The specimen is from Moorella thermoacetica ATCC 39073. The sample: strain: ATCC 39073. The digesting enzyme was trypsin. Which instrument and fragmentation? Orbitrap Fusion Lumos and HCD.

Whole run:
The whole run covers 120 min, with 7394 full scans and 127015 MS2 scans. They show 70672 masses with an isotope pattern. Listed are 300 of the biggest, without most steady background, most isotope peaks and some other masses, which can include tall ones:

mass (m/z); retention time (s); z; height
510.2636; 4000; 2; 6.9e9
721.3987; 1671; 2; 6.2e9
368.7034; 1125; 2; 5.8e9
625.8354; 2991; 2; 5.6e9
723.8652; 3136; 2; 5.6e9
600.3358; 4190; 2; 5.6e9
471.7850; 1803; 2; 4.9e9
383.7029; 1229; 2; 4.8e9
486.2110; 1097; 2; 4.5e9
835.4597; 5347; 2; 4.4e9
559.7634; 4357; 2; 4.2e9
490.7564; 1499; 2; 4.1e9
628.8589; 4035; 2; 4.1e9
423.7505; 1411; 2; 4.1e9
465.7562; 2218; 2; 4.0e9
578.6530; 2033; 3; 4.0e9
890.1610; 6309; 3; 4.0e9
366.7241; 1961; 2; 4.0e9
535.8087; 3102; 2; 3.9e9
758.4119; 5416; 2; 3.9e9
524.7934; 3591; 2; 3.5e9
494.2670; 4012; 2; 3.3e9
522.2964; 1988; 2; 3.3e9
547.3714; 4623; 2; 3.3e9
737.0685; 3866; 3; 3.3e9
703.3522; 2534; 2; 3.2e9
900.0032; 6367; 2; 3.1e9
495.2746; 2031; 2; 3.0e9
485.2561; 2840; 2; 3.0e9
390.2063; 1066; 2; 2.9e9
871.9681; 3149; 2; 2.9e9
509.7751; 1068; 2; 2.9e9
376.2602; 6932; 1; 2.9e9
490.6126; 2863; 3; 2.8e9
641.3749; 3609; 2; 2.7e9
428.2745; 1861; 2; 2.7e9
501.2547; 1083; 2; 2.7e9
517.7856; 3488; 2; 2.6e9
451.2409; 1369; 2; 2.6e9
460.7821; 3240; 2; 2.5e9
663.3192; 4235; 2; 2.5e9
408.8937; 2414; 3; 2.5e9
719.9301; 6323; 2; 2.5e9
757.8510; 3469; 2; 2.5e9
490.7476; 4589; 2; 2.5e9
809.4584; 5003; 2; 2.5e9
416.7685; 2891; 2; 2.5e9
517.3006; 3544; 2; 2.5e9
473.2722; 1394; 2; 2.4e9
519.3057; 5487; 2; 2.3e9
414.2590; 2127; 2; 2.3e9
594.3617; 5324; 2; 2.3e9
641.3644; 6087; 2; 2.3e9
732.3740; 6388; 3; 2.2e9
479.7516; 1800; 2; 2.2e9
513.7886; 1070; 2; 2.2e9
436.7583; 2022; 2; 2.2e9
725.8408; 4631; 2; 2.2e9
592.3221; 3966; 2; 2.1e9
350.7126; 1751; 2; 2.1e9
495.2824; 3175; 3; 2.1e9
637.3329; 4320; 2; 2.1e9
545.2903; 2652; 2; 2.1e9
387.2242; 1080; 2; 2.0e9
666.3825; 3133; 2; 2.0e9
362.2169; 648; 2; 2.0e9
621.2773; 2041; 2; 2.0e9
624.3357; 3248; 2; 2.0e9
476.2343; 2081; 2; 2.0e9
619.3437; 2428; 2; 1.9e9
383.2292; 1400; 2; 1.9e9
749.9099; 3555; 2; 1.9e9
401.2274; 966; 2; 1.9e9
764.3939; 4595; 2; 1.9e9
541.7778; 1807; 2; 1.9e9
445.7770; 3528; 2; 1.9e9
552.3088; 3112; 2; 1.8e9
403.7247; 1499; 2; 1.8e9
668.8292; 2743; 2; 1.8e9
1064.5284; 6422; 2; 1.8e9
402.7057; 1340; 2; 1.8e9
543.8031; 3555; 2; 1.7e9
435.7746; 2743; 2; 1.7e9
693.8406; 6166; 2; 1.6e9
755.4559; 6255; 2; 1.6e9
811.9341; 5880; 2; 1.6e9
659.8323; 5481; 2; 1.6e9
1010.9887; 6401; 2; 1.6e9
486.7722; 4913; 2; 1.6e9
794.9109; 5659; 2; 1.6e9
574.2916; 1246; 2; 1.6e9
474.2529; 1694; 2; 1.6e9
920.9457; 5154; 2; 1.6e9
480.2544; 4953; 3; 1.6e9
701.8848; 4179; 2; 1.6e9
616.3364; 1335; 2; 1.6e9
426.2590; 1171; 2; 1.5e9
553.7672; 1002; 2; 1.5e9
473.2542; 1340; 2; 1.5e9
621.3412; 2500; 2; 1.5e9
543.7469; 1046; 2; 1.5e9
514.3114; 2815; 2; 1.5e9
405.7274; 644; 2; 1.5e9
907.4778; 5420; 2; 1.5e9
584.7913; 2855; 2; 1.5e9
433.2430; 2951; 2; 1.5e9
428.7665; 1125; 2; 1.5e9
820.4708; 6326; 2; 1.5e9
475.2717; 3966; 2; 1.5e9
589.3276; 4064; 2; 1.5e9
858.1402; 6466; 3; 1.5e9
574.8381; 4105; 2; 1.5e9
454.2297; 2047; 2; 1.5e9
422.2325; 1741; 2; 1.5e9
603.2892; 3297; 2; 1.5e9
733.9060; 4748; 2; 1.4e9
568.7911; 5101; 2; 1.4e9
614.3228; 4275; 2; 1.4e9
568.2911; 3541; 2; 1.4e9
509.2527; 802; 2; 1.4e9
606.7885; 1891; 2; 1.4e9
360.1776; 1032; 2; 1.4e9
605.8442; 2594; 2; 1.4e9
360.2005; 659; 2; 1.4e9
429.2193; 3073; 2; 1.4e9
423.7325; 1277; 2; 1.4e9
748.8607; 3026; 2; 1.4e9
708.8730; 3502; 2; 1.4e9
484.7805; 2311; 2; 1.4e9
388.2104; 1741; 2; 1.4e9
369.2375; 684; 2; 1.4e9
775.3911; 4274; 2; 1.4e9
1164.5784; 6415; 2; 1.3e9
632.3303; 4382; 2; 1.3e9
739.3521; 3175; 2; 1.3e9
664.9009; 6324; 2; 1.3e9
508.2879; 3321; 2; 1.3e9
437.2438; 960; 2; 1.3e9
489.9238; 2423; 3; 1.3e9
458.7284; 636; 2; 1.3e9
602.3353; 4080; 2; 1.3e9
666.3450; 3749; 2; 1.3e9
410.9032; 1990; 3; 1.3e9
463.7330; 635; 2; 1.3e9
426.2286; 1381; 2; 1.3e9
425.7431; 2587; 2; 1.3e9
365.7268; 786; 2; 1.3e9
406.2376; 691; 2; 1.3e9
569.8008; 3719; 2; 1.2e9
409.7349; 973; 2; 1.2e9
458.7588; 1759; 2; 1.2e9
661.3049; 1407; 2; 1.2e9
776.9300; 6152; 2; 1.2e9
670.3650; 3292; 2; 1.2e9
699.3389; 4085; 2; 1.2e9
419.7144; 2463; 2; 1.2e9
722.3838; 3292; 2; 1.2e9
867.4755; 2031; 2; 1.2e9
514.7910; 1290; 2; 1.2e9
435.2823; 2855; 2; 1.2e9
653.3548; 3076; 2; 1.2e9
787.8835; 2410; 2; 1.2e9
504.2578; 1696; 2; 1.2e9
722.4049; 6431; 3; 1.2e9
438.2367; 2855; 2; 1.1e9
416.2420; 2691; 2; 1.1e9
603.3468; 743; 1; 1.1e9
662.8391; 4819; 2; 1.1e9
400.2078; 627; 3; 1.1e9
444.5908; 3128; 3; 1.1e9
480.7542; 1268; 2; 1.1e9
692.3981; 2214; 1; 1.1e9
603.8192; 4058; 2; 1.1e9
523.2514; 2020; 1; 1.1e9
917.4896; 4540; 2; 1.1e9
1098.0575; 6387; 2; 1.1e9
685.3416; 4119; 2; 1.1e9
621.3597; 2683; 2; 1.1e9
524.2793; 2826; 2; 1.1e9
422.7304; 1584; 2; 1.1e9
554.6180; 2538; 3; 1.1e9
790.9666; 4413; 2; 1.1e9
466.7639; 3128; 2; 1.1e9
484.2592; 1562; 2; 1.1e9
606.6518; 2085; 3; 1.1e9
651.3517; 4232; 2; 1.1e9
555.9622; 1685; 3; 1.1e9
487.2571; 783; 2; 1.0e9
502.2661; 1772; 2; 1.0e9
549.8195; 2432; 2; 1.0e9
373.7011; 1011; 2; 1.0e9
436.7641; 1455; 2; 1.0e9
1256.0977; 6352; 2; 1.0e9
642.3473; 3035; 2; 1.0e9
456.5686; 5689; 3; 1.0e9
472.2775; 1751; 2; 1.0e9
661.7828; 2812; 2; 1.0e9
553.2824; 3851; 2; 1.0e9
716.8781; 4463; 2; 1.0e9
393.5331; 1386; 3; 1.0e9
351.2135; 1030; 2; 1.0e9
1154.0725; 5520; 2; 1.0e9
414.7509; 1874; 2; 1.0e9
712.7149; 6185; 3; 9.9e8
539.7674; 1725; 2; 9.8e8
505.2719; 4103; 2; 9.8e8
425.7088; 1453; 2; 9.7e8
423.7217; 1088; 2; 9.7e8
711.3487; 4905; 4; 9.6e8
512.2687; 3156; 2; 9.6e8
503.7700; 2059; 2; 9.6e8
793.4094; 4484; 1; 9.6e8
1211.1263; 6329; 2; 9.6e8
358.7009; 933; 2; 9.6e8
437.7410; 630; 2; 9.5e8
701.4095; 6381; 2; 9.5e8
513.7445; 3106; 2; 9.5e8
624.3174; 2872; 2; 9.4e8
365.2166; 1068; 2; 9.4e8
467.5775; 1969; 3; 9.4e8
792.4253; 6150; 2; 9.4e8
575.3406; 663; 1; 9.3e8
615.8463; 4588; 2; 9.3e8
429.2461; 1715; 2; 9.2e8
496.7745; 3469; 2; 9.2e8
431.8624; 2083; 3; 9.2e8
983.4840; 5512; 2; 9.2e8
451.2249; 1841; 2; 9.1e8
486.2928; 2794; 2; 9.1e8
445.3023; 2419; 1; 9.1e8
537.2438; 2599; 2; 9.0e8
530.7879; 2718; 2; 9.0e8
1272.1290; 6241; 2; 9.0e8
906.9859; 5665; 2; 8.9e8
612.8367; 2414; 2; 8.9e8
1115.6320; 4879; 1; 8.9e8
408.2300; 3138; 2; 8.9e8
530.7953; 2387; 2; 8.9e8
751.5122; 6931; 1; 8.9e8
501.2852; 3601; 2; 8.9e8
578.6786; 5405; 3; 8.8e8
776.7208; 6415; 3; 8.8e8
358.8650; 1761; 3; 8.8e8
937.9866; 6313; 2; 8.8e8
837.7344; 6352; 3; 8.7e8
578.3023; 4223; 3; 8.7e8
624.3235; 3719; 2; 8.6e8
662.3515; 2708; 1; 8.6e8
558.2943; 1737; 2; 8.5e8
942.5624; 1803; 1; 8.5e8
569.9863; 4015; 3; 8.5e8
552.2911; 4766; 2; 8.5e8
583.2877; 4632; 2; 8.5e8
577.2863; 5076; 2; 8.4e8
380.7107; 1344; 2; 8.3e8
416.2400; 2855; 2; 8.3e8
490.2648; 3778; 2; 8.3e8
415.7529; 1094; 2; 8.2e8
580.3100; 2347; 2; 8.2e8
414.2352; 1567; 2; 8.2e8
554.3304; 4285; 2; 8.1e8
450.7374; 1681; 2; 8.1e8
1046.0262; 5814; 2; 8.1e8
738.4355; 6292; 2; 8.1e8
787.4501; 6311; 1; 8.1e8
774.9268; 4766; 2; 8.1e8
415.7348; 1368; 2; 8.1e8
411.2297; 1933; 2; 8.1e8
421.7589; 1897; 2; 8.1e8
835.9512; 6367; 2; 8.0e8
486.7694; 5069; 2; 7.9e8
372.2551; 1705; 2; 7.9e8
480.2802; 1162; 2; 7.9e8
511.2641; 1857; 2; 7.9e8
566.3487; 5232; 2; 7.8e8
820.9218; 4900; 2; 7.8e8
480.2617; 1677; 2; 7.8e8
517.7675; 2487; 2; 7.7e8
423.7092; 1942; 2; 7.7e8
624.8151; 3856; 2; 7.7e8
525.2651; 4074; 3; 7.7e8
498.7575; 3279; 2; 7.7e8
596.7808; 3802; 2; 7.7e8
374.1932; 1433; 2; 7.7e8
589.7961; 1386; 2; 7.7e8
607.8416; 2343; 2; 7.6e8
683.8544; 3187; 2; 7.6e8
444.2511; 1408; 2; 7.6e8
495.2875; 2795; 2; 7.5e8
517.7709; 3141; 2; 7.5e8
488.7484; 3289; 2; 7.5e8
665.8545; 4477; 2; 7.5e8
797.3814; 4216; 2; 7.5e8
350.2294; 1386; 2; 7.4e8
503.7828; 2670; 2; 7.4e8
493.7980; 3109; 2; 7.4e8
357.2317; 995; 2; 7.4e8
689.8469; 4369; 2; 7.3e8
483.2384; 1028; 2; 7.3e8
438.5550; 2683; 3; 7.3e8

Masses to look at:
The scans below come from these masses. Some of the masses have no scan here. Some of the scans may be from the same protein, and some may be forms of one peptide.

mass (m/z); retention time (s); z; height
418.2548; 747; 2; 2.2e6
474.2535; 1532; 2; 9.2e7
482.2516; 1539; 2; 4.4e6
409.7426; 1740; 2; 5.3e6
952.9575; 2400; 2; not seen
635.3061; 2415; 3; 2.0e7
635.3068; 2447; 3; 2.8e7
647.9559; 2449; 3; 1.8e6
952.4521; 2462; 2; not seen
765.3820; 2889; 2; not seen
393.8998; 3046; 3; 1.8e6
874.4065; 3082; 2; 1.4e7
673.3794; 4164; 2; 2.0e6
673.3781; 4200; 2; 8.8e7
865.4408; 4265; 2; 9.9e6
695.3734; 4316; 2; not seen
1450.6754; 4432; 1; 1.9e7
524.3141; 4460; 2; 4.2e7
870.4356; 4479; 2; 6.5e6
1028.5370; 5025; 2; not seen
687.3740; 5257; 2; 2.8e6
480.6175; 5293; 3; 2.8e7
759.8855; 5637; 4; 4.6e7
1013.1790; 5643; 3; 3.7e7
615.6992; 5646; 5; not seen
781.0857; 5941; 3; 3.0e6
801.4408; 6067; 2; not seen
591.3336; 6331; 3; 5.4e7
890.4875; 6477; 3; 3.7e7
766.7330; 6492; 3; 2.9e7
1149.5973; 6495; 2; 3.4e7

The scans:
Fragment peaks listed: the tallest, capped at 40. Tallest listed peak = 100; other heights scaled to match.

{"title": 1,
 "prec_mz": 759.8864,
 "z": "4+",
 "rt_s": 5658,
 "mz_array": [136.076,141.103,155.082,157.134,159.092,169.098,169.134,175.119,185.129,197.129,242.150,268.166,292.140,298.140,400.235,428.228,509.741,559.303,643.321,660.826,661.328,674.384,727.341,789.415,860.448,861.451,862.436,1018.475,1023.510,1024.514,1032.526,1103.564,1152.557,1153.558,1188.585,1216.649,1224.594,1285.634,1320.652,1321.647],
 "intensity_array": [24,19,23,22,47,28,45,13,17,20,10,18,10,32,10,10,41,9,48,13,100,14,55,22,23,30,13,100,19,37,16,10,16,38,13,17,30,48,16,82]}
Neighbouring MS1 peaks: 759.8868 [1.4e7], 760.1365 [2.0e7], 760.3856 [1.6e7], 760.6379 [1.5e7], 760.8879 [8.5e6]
What it could be: {"IAGWLAEHPAVAWVSYPGLPGHPYYER": 0.90}
From: O-succinylhomoserine sulfhydrylase (Moth_1309, Q2RIW7)
Peak labels: Imm-Y (136.076), internal PA-CO (141.103), internal PG (155.082), a2 (157.134), Imm-W (159.092), internal PA (169.098), y1 (175.119), b2 (185.129), b3 (242.150), internal PAV (268.166), internal PGH (292.140), a4 (400.235), b4 (428.228), y8^2+ (509.741), internal PGLPGH (559.303), y11^2+ (643.321), y5 (727.341), b8-H2O (860.448), y8 (1018.475), y10 (1188.585), b12 (1216.649), y11 (1285.634)

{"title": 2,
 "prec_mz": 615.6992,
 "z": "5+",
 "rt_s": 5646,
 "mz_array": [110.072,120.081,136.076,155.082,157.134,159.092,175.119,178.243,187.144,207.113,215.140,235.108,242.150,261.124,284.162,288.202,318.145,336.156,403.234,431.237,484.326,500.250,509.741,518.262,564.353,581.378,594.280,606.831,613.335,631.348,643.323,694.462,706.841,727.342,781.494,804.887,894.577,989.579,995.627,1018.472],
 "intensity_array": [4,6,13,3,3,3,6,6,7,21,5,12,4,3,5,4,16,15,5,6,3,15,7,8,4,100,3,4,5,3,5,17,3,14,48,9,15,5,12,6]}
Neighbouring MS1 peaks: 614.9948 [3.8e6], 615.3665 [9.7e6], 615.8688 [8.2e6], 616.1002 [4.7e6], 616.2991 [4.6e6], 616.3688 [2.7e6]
What it could be: {"IAGWLAEHPAVAWVSYPGLPGHPYYER and a calcium ion in place of two protons (+37.947 Da), position not fixed by the fragments": 0.40, "something else": 0.60}
From: O-succinylhomoserine sulfhydrylase (Moth_1309, Q2RIW7), if the peptide is right
Peak labels: Imm-H (110.072), Imm-Y (136.076), a2 (157.134), Imm-W (159.092), y1 (175.119), b3 (242.150), y8^2+ (509.741), y11^2+ (643.323), y5 (727.342), b15-H2O^2+ (804.887), y8 (1018.472)

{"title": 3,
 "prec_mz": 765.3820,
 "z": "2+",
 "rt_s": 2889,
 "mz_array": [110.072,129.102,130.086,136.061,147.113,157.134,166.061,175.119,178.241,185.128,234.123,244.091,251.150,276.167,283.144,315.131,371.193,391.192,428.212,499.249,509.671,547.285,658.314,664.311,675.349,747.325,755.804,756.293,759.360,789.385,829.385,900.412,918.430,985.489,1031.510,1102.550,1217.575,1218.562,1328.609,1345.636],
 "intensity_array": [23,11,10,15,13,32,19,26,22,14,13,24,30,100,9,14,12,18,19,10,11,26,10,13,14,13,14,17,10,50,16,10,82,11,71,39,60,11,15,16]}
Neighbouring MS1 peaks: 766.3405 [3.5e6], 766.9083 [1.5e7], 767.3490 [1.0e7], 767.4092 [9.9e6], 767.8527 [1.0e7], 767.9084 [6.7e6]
What it could be: {"ALQDALENQGVDTR": 0.99}
From: Uridylate kinase (pyrH, Q2RJP1)
Peak labels: a2 (157.134), y1 (175.119), b2 (185.128), internal QD (244.091), y2 (276.167), internal QDA (315.131), y3 (391.192), b4 (428.212), b5 (499.249), y5 (547.285), y6-NH3 (658.314), y12-H2O^2+ (664.311), y6 (675.349), y7 (789.385), y8-H2O (900.412), y8 (918.430), y9 (1031.510), y10 (1102.550), y11 (1217.575), y12-NH3 (1328.609), y12 (1345.636)

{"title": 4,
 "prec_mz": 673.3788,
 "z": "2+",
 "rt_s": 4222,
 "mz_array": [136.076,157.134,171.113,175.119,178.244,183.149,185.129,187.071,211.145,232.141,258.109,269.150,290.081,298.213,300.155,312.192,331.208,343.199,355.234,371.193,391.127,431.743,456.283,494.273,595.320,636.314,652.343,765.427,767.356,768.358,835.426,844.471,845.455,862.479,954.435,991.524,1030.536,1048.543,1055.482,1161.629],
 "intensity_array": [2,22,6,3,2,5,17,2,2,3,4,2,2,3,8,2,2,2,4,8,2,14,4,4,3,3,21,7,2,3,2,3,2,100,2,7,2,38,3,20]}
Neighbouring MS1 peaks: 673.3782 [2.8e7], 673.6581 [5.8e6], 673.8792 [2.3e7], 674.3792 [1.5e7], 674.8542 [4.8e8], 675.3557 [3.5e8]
What it could be: {"AILGEPIGTYVGR": 0.99}
From: Uridylate kinase (pyrH, Q2RJP1)
Peak labels: Imm-Y (136.076), a2 (157.134), internal LG (171.113), y1 (175.119), internal PI-CO (183.149), b2 (185.129), internal GE (187.071), internal PI (211.145), y2 (232.141), b3 (298.213), internal LGE (300.155), y3 (331.208), b4 (355.234), y8^2+ (431.743), y4 (494.273), y5 (595.320), y6 (652.343), y7 (765.427), y8-H2O (844.471), y8-NH3 (845.455), y8 (862.479), y9 (991.524), y10-H2O (1030.536), y10 (1048.543), y11 (1161.629)

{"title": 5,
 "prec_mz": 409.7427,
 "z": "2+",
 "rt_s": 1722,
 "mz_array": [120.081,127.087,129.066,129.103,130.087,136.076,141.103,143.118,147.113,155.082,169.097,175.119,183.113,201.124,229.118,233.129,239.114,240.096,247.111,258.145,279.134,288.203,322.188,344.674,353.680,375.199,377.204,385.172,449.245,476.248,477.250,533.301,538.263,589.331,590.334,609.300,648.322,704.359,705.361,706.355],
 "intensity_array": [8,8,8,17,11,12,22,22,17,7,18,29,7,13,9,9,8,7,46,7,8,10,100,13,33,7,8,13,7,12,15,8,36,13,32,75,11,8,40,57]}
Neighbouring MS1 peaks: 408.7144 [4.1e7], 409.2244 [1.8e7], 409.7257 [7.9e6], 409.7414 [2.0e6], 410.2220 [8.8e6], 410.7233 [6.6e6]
What it could be: no peptide assigned

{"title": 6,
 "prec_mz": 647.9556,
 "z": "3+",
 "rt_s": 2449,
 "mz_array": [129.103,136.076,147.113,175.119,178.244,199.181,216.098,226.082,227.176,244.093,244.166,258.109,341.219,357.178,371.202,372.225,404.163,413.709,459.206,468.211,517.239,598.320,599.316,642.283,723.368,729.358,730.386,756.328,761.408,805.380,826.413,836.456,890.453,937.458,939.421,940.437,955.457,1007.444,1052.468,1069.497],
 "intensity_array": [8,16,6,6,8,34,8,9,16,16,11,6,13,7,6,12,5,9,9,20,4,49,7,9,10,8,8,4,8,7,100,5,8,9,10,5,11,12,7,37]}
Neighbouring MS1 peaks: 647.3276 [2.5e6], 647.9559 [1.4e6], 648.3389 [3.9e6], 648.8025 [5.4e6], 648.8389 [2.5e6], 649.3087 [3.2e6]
What it could be: {"RVDGVYDSDPEINPEAK and a calcium ion in place of two protons (+37.947 Da), position not fixed by the fragments": 0.40, "something else": 0.60}
From: Uridylate kinase (pyrH, Q2RJP1), if the peptide is right
Peak labels: y1-H2O (129.103), Imm-Y (136.076), y1 (147.113), b3 (371.202), y8-H2O^2+ (459.206), y8^2+ (468.211), p-NH3^3+ (642.283), b7 (805.380), b9 (1007.444)

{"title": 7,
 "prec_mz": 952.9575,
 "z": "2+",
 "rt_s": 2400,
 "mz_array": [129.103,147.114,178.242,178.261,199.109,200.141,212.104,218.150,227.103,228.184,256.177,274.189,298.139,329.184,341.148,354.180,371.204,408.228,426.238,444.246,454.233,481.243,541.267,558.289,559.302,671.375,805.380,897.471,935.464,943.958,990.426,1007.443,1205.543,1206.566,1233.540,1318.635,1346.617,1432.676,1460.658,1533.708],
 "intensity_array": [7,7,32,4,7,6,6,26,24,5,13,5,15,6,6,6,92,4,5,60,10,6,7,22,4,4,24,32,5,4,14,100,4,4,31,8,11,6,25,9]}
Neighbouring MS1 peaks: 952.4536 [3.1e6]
What it could be: {"RVDGVYDSDPEINPEAK as its M+1 isotope": 0.99}
From: Uridylate kinase (pyrH, Q2RJP1)
Peak labels: y1-H2O (129.103), y1 (147.114), internal PE-CO (199.109), y2-H2O (200.141), internal NP (212.104), y2 (218.150), internal PE (227.103), a2 (228.184), b2 (256.177), internal PEA (298.139), y3-H2O (329.184), internal NPE (341.148), b3-NH3 (354.180), b3 (371.204), y4-H2O (426.238), y4 (444.246), internal PEIN (454.233), y5-NH3 (541.267), y5 (558.289), y6 (671.375), b7 (805.380), y8 (897.471), b9-NH3 (990.426), b9 (1007.443), a11 (1205.543), b11 (1233.540), a12 (1318.635), b12 (1346.617), a13 (1432.676), b13 (1460.658), y14 (1533.708)

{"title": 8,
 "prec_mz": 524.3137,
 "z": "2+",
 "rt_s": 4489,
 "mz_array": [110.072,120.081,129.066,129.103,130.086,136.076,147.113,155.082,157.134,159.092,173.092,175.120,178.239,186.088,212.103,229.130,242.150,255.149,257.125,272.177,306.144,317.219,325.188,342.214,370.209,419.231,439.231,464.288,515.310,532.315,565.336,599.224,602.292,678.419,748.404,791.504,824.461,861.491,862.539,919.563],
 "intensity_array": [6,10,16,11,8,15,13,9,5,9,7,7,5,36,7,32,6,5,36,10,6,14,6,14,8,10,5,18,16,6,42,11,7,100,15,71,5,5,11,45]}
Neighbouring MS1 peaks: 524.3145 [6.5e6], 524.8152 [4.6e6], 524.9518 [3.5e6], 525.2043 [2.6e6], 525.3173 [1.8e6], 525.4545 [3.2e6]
What it could be: {"GAGAILTFGIK": 0.99}
From: O-succinylhomoserine sulfhydrylase (Moth_1309, Q2RIW7)
Peak labels: Imm-F (120.081), b2 (129.066), y1-H2O (129.103), y1-NH3 (130.086), y1 (147.113), b3 (186.088), a4 (229.130), internal GAI (242.150), b4 (257.125), internal TFG (306.144), y3 (317.219), a5 (342.214), b5 (370.209), internal LTFG (419.231), y4 (464.288), p-H2O^2+ (515.310), y5 (565.336), y6 (678.419), y7 (791.504), y8 (862.539), y9 (919.563)

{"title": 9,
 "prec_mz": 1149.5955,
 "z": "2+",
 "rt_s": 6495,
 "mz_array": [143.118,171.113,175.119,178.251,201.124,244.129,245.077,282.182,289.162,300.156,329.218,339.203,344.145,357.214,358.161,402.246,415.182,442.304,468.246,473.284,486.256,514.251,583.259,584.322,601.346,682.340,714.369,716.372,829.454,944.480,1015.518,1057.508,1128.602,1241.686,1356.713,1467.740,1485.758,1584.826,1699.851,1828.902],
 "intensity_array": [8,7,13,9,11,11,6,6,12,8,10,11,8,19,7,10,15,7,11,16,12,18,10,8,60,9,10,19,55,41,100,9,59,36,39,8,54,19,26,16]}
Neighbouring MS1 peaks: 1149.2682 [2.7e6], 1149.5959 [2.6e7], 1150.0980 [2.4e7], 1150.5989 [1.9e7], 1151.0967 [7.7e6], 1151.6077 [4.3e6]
What it could be: {"ISVGLEDVEDLIADLDQALNR": 0.99}
From: O-succinylhomoserine sulfhydrylase (Moth_1309, Q2RIW7)
Peak labels: internal GL-CO (143.118), internal GL (171.113), y1 (175.119), b2 (201.124), internal SVG (244.129), internal ED (245.077), b3-H2O (282.182), y2 (289.162), internal GLE (300.156), a4 (329.218), b4-H2O (339.203), internal EDV (344.145), b4 (357.214), internal LED (358.161), y3 (402.246), internal GLED (415.182), y4 (473.284), y5 (601.346), b7 (714.369), y6 (716.372), y7 (829.454), y8 (944.480), y9 (1015.518), b10 (1057.508), y10 (1128.602), y11 (1241.686), y12 (1356.713), y13-H2O (1467.740), y13 (1485.758), y14 (1584.826), y15 (1699.851), y16 (1828.902)

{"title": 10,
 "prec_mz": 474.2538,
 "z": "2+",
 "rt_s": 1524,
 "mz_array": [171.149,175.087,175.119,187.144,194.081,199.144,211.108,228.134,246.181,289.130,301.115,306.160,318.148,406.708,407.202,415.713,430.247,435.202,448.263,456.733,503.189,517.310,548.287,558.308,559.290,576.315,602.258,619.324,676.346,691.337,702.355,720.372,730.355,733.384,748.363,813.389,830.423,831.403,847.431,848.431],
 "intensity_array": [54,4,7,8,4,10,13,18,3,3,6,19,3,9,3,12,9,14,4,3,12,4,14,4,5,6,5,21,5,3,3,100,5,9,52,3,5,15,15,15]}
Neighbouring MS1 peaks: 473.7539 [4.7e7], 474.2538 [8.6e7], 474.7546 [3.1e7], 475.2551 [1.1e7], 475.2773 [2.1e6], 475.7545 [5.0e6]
What it could be: {"VQTAIEMR": 0.99}
From: Uridylate kinase (pyrH, Q2RJP1)
Peak labels: y1 (175.119), b2-NH3 (211.108), b2 (228.134), y2-NH3 (289.130), y2 (306.160), y7-H2O^2+ (415.713), y3 (435.202), y4 (548.287), y5 (619.324), y6-H2O (702.355), y6 (720.372), y7-H2O (830.423), y7-NH3 (831.403), y7 (848.431)

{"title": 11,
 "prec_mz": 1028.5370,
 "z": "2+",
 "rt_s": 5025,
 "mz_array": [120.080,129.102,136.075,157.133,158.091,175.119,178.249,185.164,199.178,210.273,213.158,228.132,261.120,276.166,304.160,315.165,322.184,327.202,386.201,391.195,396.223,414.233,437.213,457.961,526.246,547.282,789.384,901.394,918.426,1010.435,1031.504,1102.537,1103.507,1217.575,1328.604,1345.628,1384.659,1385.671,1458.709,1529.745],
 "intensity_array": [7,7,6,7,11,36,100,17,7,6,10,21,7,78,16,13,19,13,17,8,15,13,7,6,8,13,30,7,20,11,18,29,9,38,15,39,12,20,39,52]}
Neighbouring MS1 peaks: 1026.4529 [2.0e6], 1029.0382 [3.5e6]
Compared with scan 3, the neutral mass is about 526.31 Da heavier. The peaks in common include scan 3's y3, y5, y7, y8, y9, y10, y11 and y12.
What it could be: {"VINSLALQDALENQGVDTR": 0.99}
From: Uridylate kinase (pyrH, Q2RJP1)
Peak labels: y1-NH3 (158.091), y1 (175.119), a2 (185.164), b2 (213.158), internal IN (228.132), y2 (276.166), internal INS (315.165), b3 (327.202), internal NSLA (386.201), y3 (391.195), b4-H2O (396.223), b4 (414.233), y5 (547.282), y7 (789.384), y8-NH3 (901.394), y8 (918.426), y9 (1031.504), y10 (1102.537), y11 (1217.575), y12-NH3 (1328.604), y12 (1345.628), y13 (1458.709), y14 (1529.745)

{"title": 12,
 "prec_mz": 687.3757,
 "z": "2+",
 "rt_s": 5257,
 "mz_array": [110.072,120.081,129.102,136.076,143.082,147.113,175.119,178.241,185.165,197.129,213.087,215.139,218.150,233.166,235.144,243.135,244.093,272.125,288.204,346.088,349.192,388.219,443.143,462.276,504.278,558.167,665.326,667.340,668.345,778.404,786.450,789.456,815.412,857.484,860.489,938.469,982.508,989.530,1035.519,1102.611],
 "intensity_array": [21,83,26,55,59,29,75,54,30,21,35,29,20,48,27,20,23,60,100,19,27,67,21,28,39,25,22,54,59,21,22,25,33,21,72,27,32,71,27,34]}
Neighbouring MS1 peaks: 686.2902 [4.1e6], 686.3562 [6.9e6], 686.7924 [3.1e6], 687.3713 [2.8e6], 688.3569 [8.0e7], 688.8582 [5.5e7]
What it could be: {"AAELEADVILMAK": 0.45, "AAEIEADVILMAK": 0.45}
From: Uridylate kinase (pyrH, Q2RJP1)
Peak labels (top candidate): y1-H2O (129.102), b2 (143.082), y1 (147.113), y2 (218.150), b3 (272.125), y3 (349.192), y4 (462.276), y7 (789.456), y8 (860.489), y9 (989.530), y10 (1102.611)

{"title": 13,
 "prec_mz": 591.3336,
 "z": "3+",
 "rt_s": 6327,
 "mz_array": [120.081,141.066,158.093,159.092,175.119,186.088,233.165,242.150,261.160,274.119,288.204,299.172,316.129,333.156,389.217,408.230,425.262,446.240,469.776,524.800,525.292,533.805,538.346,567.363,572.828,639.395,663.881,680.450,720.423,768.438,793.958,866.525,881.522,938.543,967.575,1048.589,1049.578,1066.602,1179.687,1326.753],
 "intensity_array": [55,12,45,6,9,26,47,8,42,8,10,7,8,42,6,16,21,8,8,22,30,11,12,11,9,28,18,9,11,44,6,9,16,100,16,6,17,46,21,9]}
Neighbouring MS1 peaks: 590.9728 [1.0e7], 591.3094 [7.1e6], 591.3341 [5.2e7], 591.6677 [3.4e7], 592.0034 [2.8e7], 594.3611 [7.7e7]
What it could be: {"NAFLFLQGLETLHLR": 0.99}
From: O-succinylhomoserine sulfhydrylase (Moth_1309, Q2RIW7)
Peak labels: Imm-F (120.081), a2 (158.093), y1 (175.119), b2 (186.088), internal FL-CO (233.165), internal LQ (242.150), internal FL (261.160), y2 (288.204), internal LQG (299.172), b3-NH3 (316.129), b3 (333.156), internal FLQ (389.217), internal FLF (408.230), y3 (425.262), b4 (446.240), y8^2+ (469.776), y9-H2O^2+ (524.800), y9-NH3^2+ (525.292), y9^2+ (533.805), y4 (538.346), y5 (639.395), y11^2+ (663.881), y12^2+ (720.423), y6 (768.438), y13^2+ (793.958), y7 (881.522), y8 (938.543), y9-H2O (1048.589), y9-NH3 (1049.578), y9 (1066.602), y10 (1179.687), y11 (1326.753)

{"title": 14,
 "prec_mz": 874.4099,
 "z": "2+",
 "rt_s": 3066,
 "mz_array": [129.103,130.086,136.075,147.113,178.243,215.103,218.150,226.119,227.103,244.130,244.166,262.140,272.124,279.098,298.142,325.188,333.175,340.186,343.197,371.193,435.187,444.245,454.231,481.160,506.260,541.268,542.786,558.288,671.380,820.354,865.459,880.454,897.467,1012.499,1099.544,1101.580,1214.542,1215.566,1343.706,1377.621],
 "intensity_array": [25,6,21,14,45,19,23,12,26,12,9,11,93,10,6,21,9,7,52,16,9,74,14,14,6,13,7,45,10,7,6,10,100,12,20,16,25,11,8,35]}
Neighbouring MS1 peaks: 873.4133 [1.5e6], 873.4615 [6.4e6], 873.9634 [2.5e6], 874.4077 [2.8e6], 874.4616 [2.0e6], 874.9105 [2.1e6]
What it could be: {"VDGVYDSDPEINPEAK": 0.99}
From: Uridylate kinase (pyrH, Q2RJP1)
Peak labels: y1-H2O (129.103), y1-NH3 (130.086), Imm-Y (136.075), y1 (147.113), b2 (215.103), y2 (218.150), internal PE (227.103), a3 (244.130), b3 (272.124), internal YD (279.098), internal PEA (298.142), internal INP (325.188), internal PEI (340.186), a4 (343.197), b4 (371.193), internal DGVY (435.187), y4 (444.245), internal PEIN (454.231), internal YDSD (481.160), y5-NH3 (541.268), y5 (558.288), y6 (671.380), y8 (897.467), y9 (1012.499), y11 (1214.542), y12 (1377.621)

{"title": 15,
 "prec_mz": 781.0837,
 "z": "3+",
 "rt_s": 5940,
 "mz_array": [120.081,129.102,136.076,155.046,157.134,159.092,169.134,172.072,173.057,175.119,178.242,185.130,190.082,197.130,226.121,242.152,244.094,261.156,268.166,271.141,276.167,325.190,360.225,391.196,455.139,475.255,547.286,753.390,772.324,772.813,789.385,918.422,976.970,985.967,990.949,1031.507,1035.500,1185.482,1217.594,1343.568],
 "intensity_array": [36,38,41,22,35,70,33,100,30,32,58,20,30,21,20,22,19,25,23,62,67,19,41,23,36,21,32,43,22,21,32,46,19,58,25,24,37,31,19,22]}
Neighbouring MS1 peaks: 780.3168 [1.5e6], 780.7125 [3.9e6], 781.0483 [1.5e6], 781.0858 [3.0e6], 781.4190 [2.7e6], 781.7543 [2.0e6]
Compared with scan 11, this peptide measures about 285.17 Da heavier. The peaks in common include that scan's y1, y2, y3, y5, y7, y8, y9 and y11.
What it could be: {"LATVINSLALQDALENQGVDTR": 0.90}
From: Uridylate kinase (pyrH, Q2RJP1)
Peak labels: a2 (157.134), y1 (175.119), b2 (185.130), b3-H2O (268.166), y2 (276.167), y3 (391.196), y5 (547.286), y7 (789.385), y8 (918.422), y9 (1031.507), y11 (1217.594)

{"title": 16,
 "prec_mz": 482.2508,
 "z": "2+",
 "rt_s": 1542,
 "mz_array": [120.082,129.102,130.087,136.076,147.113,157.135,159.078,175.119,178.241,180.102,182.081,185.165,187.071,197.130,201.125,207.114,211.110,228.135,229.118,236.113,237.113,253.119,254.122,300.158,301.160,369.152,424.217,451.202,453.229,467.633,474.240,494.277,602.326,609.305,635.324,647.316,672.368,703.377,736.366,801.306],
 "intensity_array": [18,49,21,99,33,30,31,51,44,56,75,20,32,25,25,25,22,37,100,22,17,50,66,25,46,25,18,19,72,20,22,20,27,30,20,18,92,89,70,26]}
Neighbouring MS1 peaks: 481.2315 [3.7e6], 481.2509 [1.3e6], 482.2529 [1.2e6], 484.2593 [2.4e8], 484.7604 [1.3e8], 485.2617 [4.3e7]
Relative to scan 10, the neutral mass is about 15.99 Da heavier. The peaks in common include scan 10's b2 and y1. Shifted by that mass: scan 10's y3 to 451.202, y5 to 635.324, y6 to 736.366.
What it could be: {"VQTAIEM[Oxidation]R": 0.90}
From: Uridylate kinase (pyrH, Q2RJP1)
Peak labels: y1 (175.119), b2-NH3 (211.110), b2 (228.135), y3 (451.202), y5 (635.324), y6-CH4SO (672.368), y6 (736.366)

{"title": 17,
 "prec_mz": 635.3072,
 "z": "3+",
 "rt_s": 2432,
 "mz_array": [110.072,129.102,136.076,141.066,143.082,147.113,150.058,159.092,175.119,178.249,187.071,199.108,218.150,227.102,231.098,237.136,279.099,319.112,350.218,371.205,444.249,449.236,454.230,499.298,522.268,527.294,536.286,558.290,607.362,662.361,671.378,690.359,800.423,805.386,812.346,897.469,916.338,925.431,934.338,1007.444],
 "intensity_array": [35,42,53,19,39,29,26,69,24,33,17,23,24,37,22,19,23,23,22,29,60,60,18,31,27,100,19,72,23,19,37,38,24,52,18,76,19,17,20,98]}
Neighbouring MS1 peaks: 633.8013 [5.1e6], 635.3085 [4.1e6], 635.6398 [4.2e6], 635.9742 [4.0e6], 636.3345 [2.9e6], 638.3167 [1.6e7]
Against scan 14, this peptide measures about 156.09 Da heavier. Shared peaks include that scan's y1, y2, y4, y5, y6 and y8. Shifted by that mass: that scan's b2 to 371.205 (b3 here), b4 to 527.294 (b5 here).
What it could be: {"RVDGVYDSDPEINPEAK": 0.99}
From: Uridylate kinase (pyrH, Q2RJP1)
Peak labels: y1-H2O (129.102), Imm-Y (136.076), y1 (147.113), internal PE-CO (199.108), y2 (218.150), internal PE (227.102), internal YD (279.099), b3 (371.205), y4 (444.249), y8^2+ (449.236), internal PEIN (454.230), a5 (499.298), b5 (527.294), y5 (558.290), a6 (662.361), y6 (671.378), b6 (690.359), y7 (800.423), b7 (805.386), y8 (897.469), b9 (1007.444)

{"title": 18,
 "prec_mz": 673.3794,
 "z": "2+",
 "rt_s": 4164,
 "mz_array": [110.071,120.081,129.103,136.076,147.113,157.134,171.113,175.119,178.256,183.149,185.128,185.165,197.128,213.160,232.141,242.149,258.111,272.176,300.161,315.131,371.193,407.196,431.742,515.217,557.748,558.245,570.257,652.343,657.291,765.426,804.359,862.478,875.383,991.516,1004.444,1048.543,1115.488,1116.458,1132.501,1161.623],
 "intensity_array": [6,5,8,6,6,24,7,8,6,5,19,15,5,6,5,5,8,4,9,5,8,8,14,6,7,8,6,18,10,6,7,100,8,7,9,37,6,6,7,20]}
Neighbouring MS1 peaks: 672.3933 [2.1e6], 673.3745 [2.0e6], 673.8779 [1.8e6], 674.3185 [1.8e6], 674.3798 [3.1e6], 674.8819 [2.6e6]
Same precursor as scan 4. Shared peaks include scan 4's y2, y6, y7, y8, y8^2+, y9, y10 and y11.
What it could be: {"AILGEPIGTYVGR": 0.99}
From: Uridylate kinase (pyrH, Q2RJP1)
Peak labels: Imm-Y (136.076), a2 (157.134), internal LG (171.113), y1 (175.119), b2 (185.128), y2 (232.141), y8^2+ (431.742), y6 (652.343), y7 (765.426), y8 (862.478), y9 (991.516), y10 (1048.543), y11 (1161.623)
Likely co-fragmented peptide: VLQEAFSYMEK (2+, m/z 672.83): y1 (147.113), b2 (213.160), y3 (407.196), y4 (570.257), y5 (657.291), y6 (804.359), y8 (1004.444), y9 (1132.501)

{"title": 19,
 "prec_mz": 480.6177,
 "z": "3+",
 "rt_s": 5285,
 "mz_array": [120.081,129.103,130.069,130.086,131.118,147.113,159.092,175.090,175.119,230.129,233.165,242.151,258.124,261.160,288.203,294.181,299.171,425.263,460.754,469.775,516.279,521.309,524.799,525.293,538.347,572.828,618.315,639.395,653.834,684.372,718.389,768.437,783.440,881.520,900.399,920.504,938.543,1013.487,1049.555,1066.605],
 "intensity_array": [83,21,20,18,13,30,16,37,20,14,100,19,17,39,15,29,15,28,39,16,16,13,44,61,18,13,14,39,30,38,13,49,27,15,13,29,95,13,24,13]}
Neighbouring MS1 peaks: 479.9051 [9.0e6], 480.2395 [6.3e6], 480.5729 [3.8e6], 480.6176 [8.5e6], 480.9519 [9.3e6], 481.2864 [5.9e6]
Compared with scan 13, the neutral mass is about 332.15 Da lighter. Recurring here: scan 13's y3, y4, y5, y6, y7, y8, y8^2+ and y9.
What it could be: {"LFLQGLETLHLR": 0.99}
From: O-succinylhomoserine sulfhydrylase (Moth_1309, Q2RIW7)
Peak labels: Imm-F (120.081), y1 (175.119), a2 (233.165), internal LQ (242.151), b2 (261.160), y2 (288.203), internal LQG (299.171), y3 (425.263), y8^2+ (469.775), y9-H2O^2+ (524.799), y9-NH3^2+ (525.293), y4 (538.347), y5 (639.395), y6 (768.437), b7-H2O (783.440), y7 (881.520), y8 (938.543), y9 (1066.605)

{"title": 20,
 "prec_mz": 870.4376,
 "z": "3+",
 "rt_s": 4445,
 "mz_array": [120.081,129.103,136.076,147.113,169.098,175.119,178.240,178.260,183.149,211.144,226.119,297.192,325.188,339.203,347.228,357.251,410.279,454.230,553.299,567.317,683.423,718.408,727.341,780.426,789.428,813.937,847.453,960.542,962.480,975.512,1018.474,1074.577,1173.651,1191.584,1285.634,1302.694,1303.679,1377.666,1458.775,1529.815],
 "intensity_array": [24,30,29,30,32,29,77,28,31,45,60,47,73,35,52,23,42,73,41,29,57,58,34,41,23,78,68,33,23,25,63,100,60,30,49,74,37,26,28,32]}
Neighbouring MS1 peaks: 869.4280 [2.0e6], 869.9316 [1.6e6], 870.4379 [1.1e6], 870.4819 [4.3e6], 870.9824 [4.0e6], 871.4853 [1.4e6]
Against scan 1, the neutral mass is about 427.23 Da lighter. Shared peaks include scan 1's y1, y5, y8 and y11. Moved by the same mass: scan 1's b12 to 789.428 (b8 here).
What it could be: {"LAEHPAVAWVSYPGLPGHPYYER": 0.90}
From: O-succinylhomoserine sulfhydrylase (Moth_1309, Q2RIW7)
Peak labels: Imm-Y (136.076), y1 (175.119), b4^2+ (226.119), internal GLPG (325.188), internal PAVA (339.203), y5 (727.341), b8 (789.428), b9 (975.512), y8 (1018.474), b10 (1074.577), y11 (1285.634)

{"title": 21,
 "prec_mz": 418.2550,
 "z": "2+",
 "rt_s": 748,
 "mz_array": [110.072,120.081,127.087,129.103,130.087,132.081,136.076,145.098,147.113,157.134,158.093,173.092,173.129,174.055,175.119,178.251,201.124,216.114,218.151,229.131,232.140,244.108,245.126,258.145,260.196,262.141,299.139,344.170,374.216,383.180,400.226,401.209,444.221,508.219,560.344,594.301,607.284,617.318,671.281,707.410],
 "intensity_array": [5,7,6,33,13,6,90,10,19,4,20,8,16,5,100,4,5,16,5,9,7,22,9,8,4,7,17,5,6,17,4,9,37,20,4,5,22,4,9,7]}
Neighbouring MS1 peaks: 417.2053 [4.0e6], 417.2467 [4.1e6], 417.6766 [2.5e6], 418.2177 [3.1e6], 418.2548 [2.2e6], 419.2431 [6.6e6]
What it could be: {"KFINSVK": 0.75, "something else": 0.25}
From: O-succinylhomoserine sulfhydrylase (Moth_1309, Q2RIW7), if the peptide is right
Peak labels: Imm-F (120.081), y1-H2O (129.103), y1-NH3 (130.087), y1 (147.113), y5 (560.344), y6 (707.410)

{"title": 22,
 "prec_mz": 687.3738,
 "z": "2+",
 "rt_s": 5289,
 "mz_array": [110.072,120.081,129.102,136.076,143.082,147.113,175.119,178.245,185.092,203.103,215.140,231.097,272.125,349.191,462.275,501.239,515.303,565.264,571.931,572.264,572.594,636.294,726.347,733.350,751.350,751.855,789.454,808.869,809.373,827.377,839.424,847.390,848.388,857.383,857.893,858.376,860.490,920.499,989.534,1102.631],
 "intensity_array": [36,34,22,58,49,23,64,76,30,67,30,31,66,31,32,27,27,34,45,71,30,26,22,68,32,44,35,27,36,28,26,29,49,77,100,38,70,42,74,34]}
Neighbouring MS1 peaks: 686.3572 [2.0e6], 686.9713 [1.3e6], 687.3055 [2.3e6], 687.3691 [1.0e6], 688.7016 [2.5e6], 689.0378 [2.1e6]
What it could be: {"AAELEADVILMAK": 0.50, "AAEIEADVILMAK": 0.50}
From: Uridylate kinase (pyrH, Q2RJP1)
Peak labels (top candidate): y1-H2O (129.102), b2 (143.082), y1 (147.113), b3 (272.125), y3 (349.191), y4 (462.275), y7 (789.454), y8 (860.490), y9 (989.534)

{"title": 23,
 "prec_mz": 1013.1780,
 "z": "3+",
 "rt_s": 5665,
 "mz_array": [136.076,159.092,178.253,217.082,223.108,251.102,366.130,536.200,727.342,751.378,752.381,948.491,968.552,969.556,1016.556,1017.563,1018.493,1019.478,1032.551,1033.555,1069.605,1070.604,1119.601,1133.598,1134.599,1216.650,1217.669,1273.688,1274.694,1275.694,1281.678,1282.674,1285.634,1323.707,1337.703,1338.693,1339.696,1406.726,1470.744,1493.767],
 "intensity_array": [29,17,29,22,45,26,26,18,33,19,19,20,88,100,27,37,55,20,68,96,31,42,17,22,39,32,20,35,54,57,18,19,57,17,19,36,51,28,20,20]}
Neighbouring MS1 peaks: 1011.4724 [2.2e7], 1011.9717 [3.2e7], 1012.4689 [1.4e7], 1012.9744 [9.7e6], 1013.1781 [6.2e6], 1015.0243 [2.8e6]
What it could be: {"IAGWLAEHPAVAWVSYPGLPGHPYYER as its M+1 isotope": 0.60, "something else": 0.40}
From: O-succinylhomoserine sulfhydrylase (Moth_1309, Q2RIW7), if the peptide is right
Peak labels: Imm-Y (136.076), Imm-W (159.092), y5 (727.342), y8 (1018.493), b12 (1216.650), y11 (1285.634)

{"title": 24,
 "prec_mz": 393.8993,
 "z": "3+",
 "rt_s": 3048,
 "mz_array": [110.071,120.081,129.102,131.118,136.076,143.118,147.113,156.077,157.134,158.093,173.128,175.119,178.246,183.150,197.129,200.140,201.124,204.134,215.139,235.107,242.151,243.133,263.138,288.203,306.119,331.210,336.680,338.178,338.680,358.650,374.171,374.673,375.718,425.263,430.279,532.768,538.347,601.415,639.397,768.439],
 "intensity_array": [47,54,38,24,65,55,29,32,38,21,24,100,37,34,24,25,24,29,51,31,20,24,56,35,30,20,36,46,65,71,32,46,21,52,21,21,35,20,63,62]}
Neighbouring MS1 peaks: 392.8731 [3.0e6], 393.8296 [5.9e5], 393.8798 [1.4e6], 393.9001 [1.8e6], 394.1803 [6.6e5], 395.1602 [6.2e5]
Compared with scan 19, the neutral mass is about 260.16 Da lighter. Shared peaks include scan 19's y1, y2, y3, y4, y5 and y6.
What it could be: {"LQGLETLHLR": 0.99}
From: O-succinylhomoserine sulfhydrylase (Moth_1309, Q2RIW7)
Peak labels: Imm-H (110.071), y1-NH3 (158.093), y1 (175.119), b2 (242.151), y2 (288.203), y6-H2O^2+ (375.718), y3 (425.263), y4 (538.347), y5 (639.397), y6 (768.439)

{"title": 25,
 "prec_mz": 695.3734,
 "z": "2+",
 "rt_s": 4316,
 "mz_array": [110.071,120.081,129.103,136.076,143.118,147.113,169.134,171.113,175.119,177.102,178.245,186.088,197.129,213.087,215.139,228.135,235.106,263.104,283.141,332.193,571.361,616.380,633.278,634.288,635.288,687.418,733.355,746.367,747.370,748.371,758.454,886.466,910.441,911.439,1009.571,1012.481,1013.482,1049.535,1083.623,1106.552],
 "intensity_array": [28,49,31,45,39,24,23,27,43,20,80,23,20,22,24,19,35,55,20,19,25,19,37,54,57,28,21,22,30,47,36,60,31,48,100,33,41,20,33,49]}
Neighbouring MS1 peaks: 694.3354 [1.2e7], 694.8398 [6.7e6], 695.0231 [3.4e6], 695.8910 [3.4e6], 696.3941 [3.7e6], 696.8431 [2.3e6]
What it could be: {"AAELEADVILM[Oxidation]AK": 0.30, "AAEIEADVILM[Oxidation]AK": 0.30, "M[Oxidation]LAAQRREEIR as its M+1 isotope": 0.05, "something else": 0.35}
From: Uridylate kinase (pyrH, Q2RJP1), if the peptide is right
Peak labels (top candidate): y1-H2O (129.103), y1 (147.113)
Likely co-fragmented peptide: GFTPDIAAGTAVIR (2+, m/z 694.88): y1 (175.119), y6 (616.380), y7 (687.418), y8 (758.454), y11 (1083.623)

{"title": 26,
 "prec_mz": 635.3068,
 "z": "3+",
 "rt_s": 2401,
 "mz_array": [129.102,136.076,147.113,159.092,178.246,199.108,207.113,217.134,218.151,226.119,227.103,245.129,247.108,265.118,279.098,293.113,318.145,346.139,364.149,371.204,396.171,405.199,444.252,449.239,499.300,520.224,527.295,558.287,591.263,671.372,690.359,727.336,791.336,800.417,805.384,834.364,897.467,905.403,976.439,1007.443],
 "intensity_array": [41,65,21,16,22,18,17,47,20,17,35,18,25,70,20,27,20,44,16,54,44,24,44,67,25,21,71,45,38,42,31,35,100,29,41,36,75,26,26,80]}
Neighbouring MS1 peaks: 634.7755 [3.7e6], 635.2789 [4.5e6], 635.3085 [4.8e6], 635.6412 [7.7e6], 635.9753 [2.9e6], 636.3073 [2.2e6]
Same precursor as scan 17. Recurring here: that scan's b9, y1, y2, y5, y6, y7, y8 and y8^2+.
What it could be: {"RVDGVYDSDPEINPEAK": 0.99}
From: Uridylate kinase (pyrH, Q2RJP1)
Peak labels: y1-H2O (129.102), Imm-Y (136.076), y1 (147.113), internal PE-CO (199.108), y2 (218.151), internal PE (227.103), internal YD (279.098), b3 (371.204), y8^2+ (449.239), a5 (499.300), b5 (527.295), y5 (558.287), y6 (671.372), b6 (690.359), y7 (800.417), b7 (805.384), y8 (897.467), b9 (1007.443)
Likely co-fragmented peptide: EYAAGWADKEE (2+, m/z 634.78): b2 (293.113), b3 (364.149), y3 (405.199), y4 (520.224), y5 (591.263), y7 (834.364), y8 (905.403), y9 (976.439)

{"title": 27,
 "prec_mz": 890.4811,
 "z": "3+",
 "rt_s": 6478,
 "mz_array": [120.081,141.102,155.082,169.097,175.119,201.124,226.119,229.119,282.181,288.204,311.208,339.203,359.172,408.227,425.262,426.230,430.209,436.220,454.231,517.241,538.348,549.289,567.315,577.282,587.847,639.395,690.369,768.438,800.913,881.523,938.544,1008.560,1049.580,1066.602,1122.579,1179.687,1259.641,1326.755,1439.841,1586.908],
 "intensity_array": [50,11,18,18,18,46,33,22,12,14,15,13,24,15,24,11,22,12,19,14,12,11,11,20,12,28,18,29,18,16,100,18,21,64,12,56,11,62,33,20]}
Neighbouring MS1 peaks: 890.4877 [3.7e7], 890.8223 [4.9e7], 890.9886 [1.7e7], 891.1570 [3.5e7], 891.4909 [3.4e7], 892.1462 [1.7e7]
Against scan 13, this peptide measures about 897.44 Da heavier. Recurring here: scan 13's y4, y5, y6, y7, y8, y9, y10 and y11.
What it could be: {"DLGPALSPFNAFLFLQGLETLHLR": 0.90}
From: O-succinylhomoserine sulfhydrylase (Moth_1309, Q2RIW7)
Peak labels: Imm-F (120.081), internal PA-CO (141.102), internal GP (155.082), internal PA (169.097), y1 (175.119), a2 (201.124), internal GPA (226.119), b2 (229.119), internal PAL (282.181), y2 (288.204), internal LGPA (339.203), internal PFN (359.172), internal FLF (408.227), y3 (425.262), internal PFNA (430.209), b5-H2O (436.220), b5 (454.231), y4 (538.348), b6 (567.315), internal PFNAF (577.282), y5 (639.395), y6 (768.438), y7 (881.523), y8 (938.544), y17^2+ (1008.560), y9-NH3 (1049.580), y9 (1066.602), y10 (1179.687), y11 (1326.755), y12 (1439.841), y13 (1586.908)

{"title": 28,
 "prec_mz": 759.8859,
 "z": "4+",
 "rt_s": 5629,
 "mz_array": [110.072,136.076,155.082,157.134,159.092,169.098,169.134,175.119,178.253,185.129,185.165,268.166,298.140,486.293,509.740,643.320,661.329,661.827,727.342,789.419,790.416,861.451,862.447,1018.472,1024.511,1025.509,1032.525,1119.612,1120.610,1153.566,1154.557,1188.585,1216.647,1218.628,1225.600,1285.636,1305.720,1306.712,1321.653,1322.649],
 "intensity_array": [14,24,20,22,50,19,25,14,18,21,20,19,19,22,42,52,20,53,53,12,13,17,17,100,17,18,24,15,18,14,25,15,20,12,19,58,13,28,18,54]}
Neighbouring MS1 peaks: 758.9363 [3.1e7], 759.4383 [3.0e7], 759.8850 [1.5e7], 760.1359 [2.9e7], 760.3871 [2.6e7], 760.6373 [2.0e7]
Same precursor as scan 1 and at about the same time. Shared peaks include scan 1's b12, y1, y5, y8, y8^2+, y10, y11 and y11^2+.
What it could be: {"IAGWLAEHPAVAWVSYPGLPGHPYYER": 0.90}
From: O-succinylhomoserine sulfhydrylase (Moth_1309, Q2RIW7)
Peak labels: Imm-H (110.072), Imm-Y (136.076), internal PG (155.082), a2 (157.134), Imm-W (159.092), internal PA (169.098), y1 (175.119), b2 (185.129), internal PAV (268.166), y8^2+ (509.740), y11^2+ (643.320), y5 (727.342), y8 (1018.472), y10 (1188.585), b12 (1216.647), y11 (1285.636)

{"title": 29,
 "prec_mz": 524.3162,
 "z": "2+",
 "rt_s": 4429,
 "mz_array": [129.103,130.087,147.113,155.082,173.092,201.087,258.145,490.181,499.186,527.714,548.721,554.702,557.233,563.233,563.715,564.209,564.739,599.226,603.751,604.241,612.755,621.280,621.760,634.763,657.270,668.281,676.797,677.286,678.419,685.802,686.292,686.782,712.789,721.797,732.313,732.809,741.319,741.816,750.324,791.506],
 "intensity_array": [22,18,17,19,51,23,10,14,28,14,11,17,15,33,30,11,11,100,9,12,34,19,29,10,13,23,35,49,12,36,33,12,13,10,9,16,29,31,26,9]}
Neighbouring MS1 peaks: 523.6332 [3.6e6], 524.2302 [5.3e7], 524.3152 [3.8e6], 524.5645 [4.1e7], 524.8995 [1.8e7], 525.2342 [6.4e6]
Same precursor as scan 8. The peaks in common include scan 8's y1, y6 and y7.
What it could be: {"GAGAILTFGIK": 0.90}
From: O-succinylhomoserine sulfhydrylase (Moth_1309, Q2RIW7)
Peak labels: y1-H2O (129.103), y1-NH3 (130.087), y1 (147.113), y6 (678.419), y7 (791.506)

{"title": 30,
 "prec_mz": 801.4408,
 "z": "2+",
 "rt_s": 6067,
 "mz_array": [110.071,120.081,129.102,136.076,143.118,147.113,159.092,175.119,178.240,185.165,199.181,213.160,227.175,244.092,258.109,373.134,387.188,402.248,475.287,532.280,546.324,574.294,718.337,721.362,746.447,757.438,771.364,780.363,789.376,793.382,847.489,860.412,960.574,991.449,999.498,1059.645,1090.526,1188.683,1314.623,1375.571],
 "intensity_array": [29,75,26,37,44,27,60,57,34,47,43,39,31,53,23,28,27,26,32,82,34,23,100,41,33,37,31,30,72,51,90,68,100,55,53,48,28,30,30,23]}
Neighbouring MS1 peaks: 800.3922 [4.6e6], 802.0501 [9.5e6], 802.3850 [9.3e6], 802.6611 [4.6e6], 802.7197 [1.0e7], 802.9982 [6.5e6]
What it could be: {"GIDQEVITSIASQIK": 0.99}
From: Uridylate kinase (pyrH, Q2RJP1)
Peak labels: y1-H2O (129.102), a2 (143.118), y1 (147.113), internal DQE (373.134), y4 (475.287), y5 (546.324), y7 (746.447), y8 (847.489), y9 (960.574), y10 (1059.645), y11 (1188.683)

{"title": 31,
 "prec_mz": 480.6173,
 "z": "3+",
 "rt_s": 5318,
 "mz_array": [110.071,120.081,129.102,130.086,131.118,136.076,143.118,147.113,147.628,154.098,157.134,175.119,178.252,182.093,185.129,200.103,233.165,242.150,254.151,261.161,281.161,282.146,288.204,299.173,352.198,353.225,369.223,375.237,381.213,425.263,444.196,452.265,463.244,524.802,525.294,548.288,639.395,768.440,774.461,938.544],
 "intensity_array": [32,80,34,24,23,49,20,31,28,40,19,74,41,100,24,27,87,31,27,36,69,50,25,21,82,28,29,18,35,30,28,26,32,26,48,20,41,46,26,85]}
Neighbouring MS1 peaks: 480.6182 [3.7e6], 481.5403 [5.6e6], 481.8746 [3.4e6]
Same precursor as scan 19. Recurring here: scan 19's b2, y1, y2, y3, y5, y6 and y8.
What it could be: {"LFLQGLETLHLR": 0.99}
From: O-succinylhomoserine sulfhydrylase (Moth_1309, Q2RIW7)
Peak labels: Imm-H (110.071), Imm-F (120.081), y1 (175.119), a2 (233.165), b2 (261.161), y2 (288.204), internal LQG (299.173), internal TLH (352.198), y3 (425.263), y9-H2O^2+ (524.802), y9-NH3^2+ (525.294), y5 (639.395), y6 (768.440), y8 (938.544)

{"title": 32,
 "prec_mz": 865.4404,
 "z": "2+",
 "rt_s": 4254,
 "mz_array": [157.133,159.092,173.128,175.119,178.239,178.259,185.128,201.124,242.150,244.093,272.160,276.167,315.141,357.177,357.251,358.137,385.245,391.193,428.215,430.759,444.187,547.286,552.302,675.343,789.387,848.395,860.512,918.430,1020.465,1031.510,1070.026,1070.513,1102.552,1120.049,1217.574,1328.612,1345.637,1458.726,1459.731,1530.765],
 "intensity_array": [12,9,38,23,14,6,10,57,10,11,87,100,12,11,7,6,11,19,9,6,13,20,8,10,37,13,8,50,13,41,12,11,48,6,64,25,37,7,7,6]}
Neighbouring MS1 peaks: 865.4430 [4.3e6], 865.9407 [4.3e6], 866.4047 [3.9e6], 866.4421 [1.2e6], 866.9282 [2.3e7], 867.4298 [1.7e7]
Relative to scan 3, the neutral mass is about 200.12 Da heavier. The peaks in common include that scan's y5, y6, y7, y8, y9, y10, y11 and y12. Moved by the same mass: scan 3's b2 to 385.245 (b4 here).
What it could be: {"SLALQDALENQGVDTR": 0.99}
From: Uridylate kinase (pyrH, Q2RJP1)
Peak labels: internal LA-CO (157.133), a2 (173.128), y1 (175.119), internal LA (185.128), b2 (201.124), internal LQ (242.150), internal QD (244.093), b3 (272.160), y2 (276.167), internal LQD (357.177), a4 (357.251), b4 (385.245), y3 (391.193), internal ALQD (428.215), y5 (547.286), y6 (675.343), y7 (789.387), y8 (918.430), y9 (1031.510), y10 (1102.552), y11 (1217.574), y12-NH3 (1328.612), y12 (1345.637), y13 (1458.726), y13 isotope (1459.731)

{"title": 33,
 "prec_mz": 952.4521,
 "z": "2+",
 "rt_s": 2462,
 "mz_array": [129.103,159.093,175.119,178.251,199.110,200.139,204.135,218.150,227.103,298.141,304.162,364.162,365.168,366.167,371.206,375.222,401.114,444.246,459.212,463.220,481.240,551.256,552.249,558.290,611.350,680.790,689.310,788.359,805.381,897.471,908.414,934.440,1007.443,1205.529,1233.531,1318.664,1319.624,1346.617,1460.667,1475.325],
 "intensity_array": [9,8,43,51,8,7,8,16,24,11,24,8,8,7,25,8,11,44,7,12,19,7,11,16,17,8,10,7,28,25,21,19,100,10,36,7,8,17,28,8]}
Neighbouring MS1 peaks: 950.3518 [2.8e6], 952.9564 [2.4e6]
Same neutral mass as scan 26, at another charge. The peaks in common include scan 26's b3, b7, b9, y2, y5 and y8.
What it could be: {"RVDGVYDSDPEINPEAK": 0.99}
From: Uridylate kinase (pyrH, Q2RJP1)
Peak labels: y1-H2O (129.103), internal PE-CO (199.110), y2-H2O (200.139), y2 (218.150), internal PE (227.103), internal PEA (298.141), b3 (371.206), y4 (444.246), y5 (558.290), y12-NH3^2+ (680.790), y12^2+ (689.310), b7-NH3 (788.359), b7 (805.381), y8 (897.471), b9 (1007.443), b11 (1233.531), b12 (1346.617), b13 (1460.667)

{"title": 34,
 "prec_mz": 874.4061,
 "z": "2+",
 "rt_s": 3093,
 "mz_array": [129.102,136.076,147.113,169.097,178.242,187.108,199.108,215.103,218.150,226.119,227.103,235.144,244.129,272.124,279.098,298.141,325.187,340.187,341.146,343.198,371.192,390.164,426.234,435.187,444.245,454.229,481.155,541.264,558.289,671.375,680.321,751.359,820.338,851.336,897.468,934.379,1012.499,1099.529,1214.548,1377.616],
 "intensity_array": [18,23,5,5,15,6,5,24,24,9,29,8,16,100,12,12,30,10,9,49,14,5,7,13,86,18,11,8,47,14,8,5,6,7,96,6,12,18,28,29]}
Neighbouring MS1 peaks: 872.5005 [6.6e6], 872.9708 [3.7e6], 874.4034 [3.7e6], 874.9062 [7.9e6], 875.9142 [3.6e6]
Same precursor as scan 14 and at about the same time. Shared peaks include scan 14's y2, y4, y5, y6, y8, y9, y11 and y12.
What it could be: {"VDGVYDSDPEINPEAK": 0.99}
From: Uridylate kinase (pyrH, Q2RJP1)
Peak labels: y1-H2O (129.102), Imm-Y (136.076), y1 (147.113), a2 (187.108), internal PE-CO (199.108), b2 (215.103), y2 (218.150), internal PE (227.103), a3 (244.129), b3 (272.124), internal YD (279.098), internal PEA (298.141), internal INP (325.187), internal PEI (340.187), internal NPE (341.146), a4 (343.198), b4 (371.192), y4-H2O (426.234), internal DGVY (435.187), y4 (444.245), internal PEIN (454.229), internal YDSD (481.155), y5-NH3 (541.264), y5 (558.289), y6 (671.375), internal PEINPE (680.321), b8 (851.336), y8 (897.468), y9 (1012.499), y10 (1099.529), y11 (1214.548), y12 (1377.616)

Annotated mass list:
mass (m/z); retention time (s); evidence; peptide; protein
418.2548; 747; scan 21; KFINSVK (uncertain); O-succinylhomoserine sulfhydrylase (Q2RIW7), if the peptide is right
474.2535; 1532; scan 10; VQTAIEMR; pyrH
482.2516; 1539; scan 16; VQTAIEM[Oxidation]R; pyrH
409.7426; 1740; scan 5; unknown; -
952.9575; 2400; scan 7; RVDGVYDSDPEINPEAK as its M+1 isotope; pyrH
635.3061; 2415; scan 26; RVDGVYDSDPEINPEAK; pyrH
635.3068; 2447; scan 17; RVDGVYDSDPEINPEAK; pyrH
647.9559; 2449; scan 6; RVDGVYDSDPEINPEAK with a calcium ion in place of two protons (+37.947 Da) (unlocalised) (only a guess); pyrH, if the peptide is right
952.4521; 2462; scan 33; RVDGVYDSDPEINPEAK; pyrH
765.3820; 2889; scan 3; ALQDALENQGVDTR; pyrH
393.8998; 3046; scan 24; LQGLETLHLR; O-succinylhomoserine sulfhydrylase (Q2RIW7)
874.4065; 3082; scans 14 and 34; VDGVYDSDPEINPEAK; pyrH
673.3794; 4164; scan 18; AILGEPIGTYVGR; pyrH
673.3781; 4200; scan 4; AILGEPIGTYVGR; pyrH
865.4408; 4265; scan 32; SLALQDALENQGVDTR; pyrH
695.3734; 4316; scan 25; AAELEADVILM[Oxidation]AK (only a guess); pyrH, if the peptide is right
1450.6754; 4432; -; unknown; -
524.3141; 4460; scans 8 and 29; GAGAILTFGIK; O-succinylhomoserine sulfhydrylase (Q2RIW7)
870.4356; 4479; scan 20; LAEHPAVAWVSYPGLPGHPYYER; O-succinylhomoserine sulfhydrylase (Q2RIW7)
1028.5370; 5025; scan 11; VINSLALQDALENQGVDTR; pyrH
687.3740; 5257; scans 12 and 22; AAELEADVILMAK (I or L uncertain); pyrH
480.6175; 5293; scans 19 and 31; LFLQGLETLHLR; O-succinylhomoserine sulfhydrylase (Q2RIW7)
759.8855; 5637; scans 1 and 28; IAGWLAEHPAVAWVSYPGLPGHPYYER; O-succinylhomoserine sulfhydrylase (Q2RIW7)
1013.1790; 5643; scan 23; IAGWLAEHPAVAWVSYPGLPGHPYYER as its M+1 isotope (uncertain); O-succinylhomoserine sulfhydrylase (Q2RIW7), if the peptide is right
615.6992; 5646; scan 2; IAGWLAEHPAVAWVSYPGLPGHPYYER plus a calcium ion in place of two protons (+37.947 Da), site not determined (only a guess); O-succinylhomoserine sulfhydrylase (Q2RIW7), if the peptide is right
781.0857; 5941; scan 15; LATVINSLALQDALENQGVDTR; pyrH
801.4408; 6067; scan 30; GIDQEVITSIASQIK; pyrH
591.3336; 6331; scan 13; NAFLFLQGLETLHLR; O-succinylhomoserine sulfhydrylase (Q2RIW7)
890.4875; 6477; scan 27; DLGPALSPFNAFLFLQGLETLHLR; O-succinylhomoserine sulfhydrylase (Q2RIW7)
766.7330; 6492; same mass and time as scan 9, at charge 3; ISVGLEDVEDLIADLDQALNR; O-succinylhomoserine sulfhydrylase (Q2RIW7)
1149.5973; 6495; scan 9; ISVGLEDVEDLIADLDQALNR; O-succinylhomoserine sulfhydrylase (Q2RIW7)

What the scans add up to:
- Scans 1, 8, 9, 13, 19, 20, 24, 27, 28, 29 and 31: 8 peptides of O-succinylhomoserine sulfhydrylase (Moth_1309, Q2RIW7). These scans cover residues 271-294, 305-331, 339-349 and 406-426 of its 428 residues. Scans 2, 21 and 23 may belong here too.
- Scans 3, 4, 7, 10, 11, 12, 14, 15, 16, 17, 18, 22, 26, 30, 32, 33 and 34: 10 peptides of Uridylate kinase (pyrH, Q2RJP1). These scans cover residues 25-39, 79-108, 150-179 and 226-238 of its 240 residues. Scans 6 and 25 may belong here too.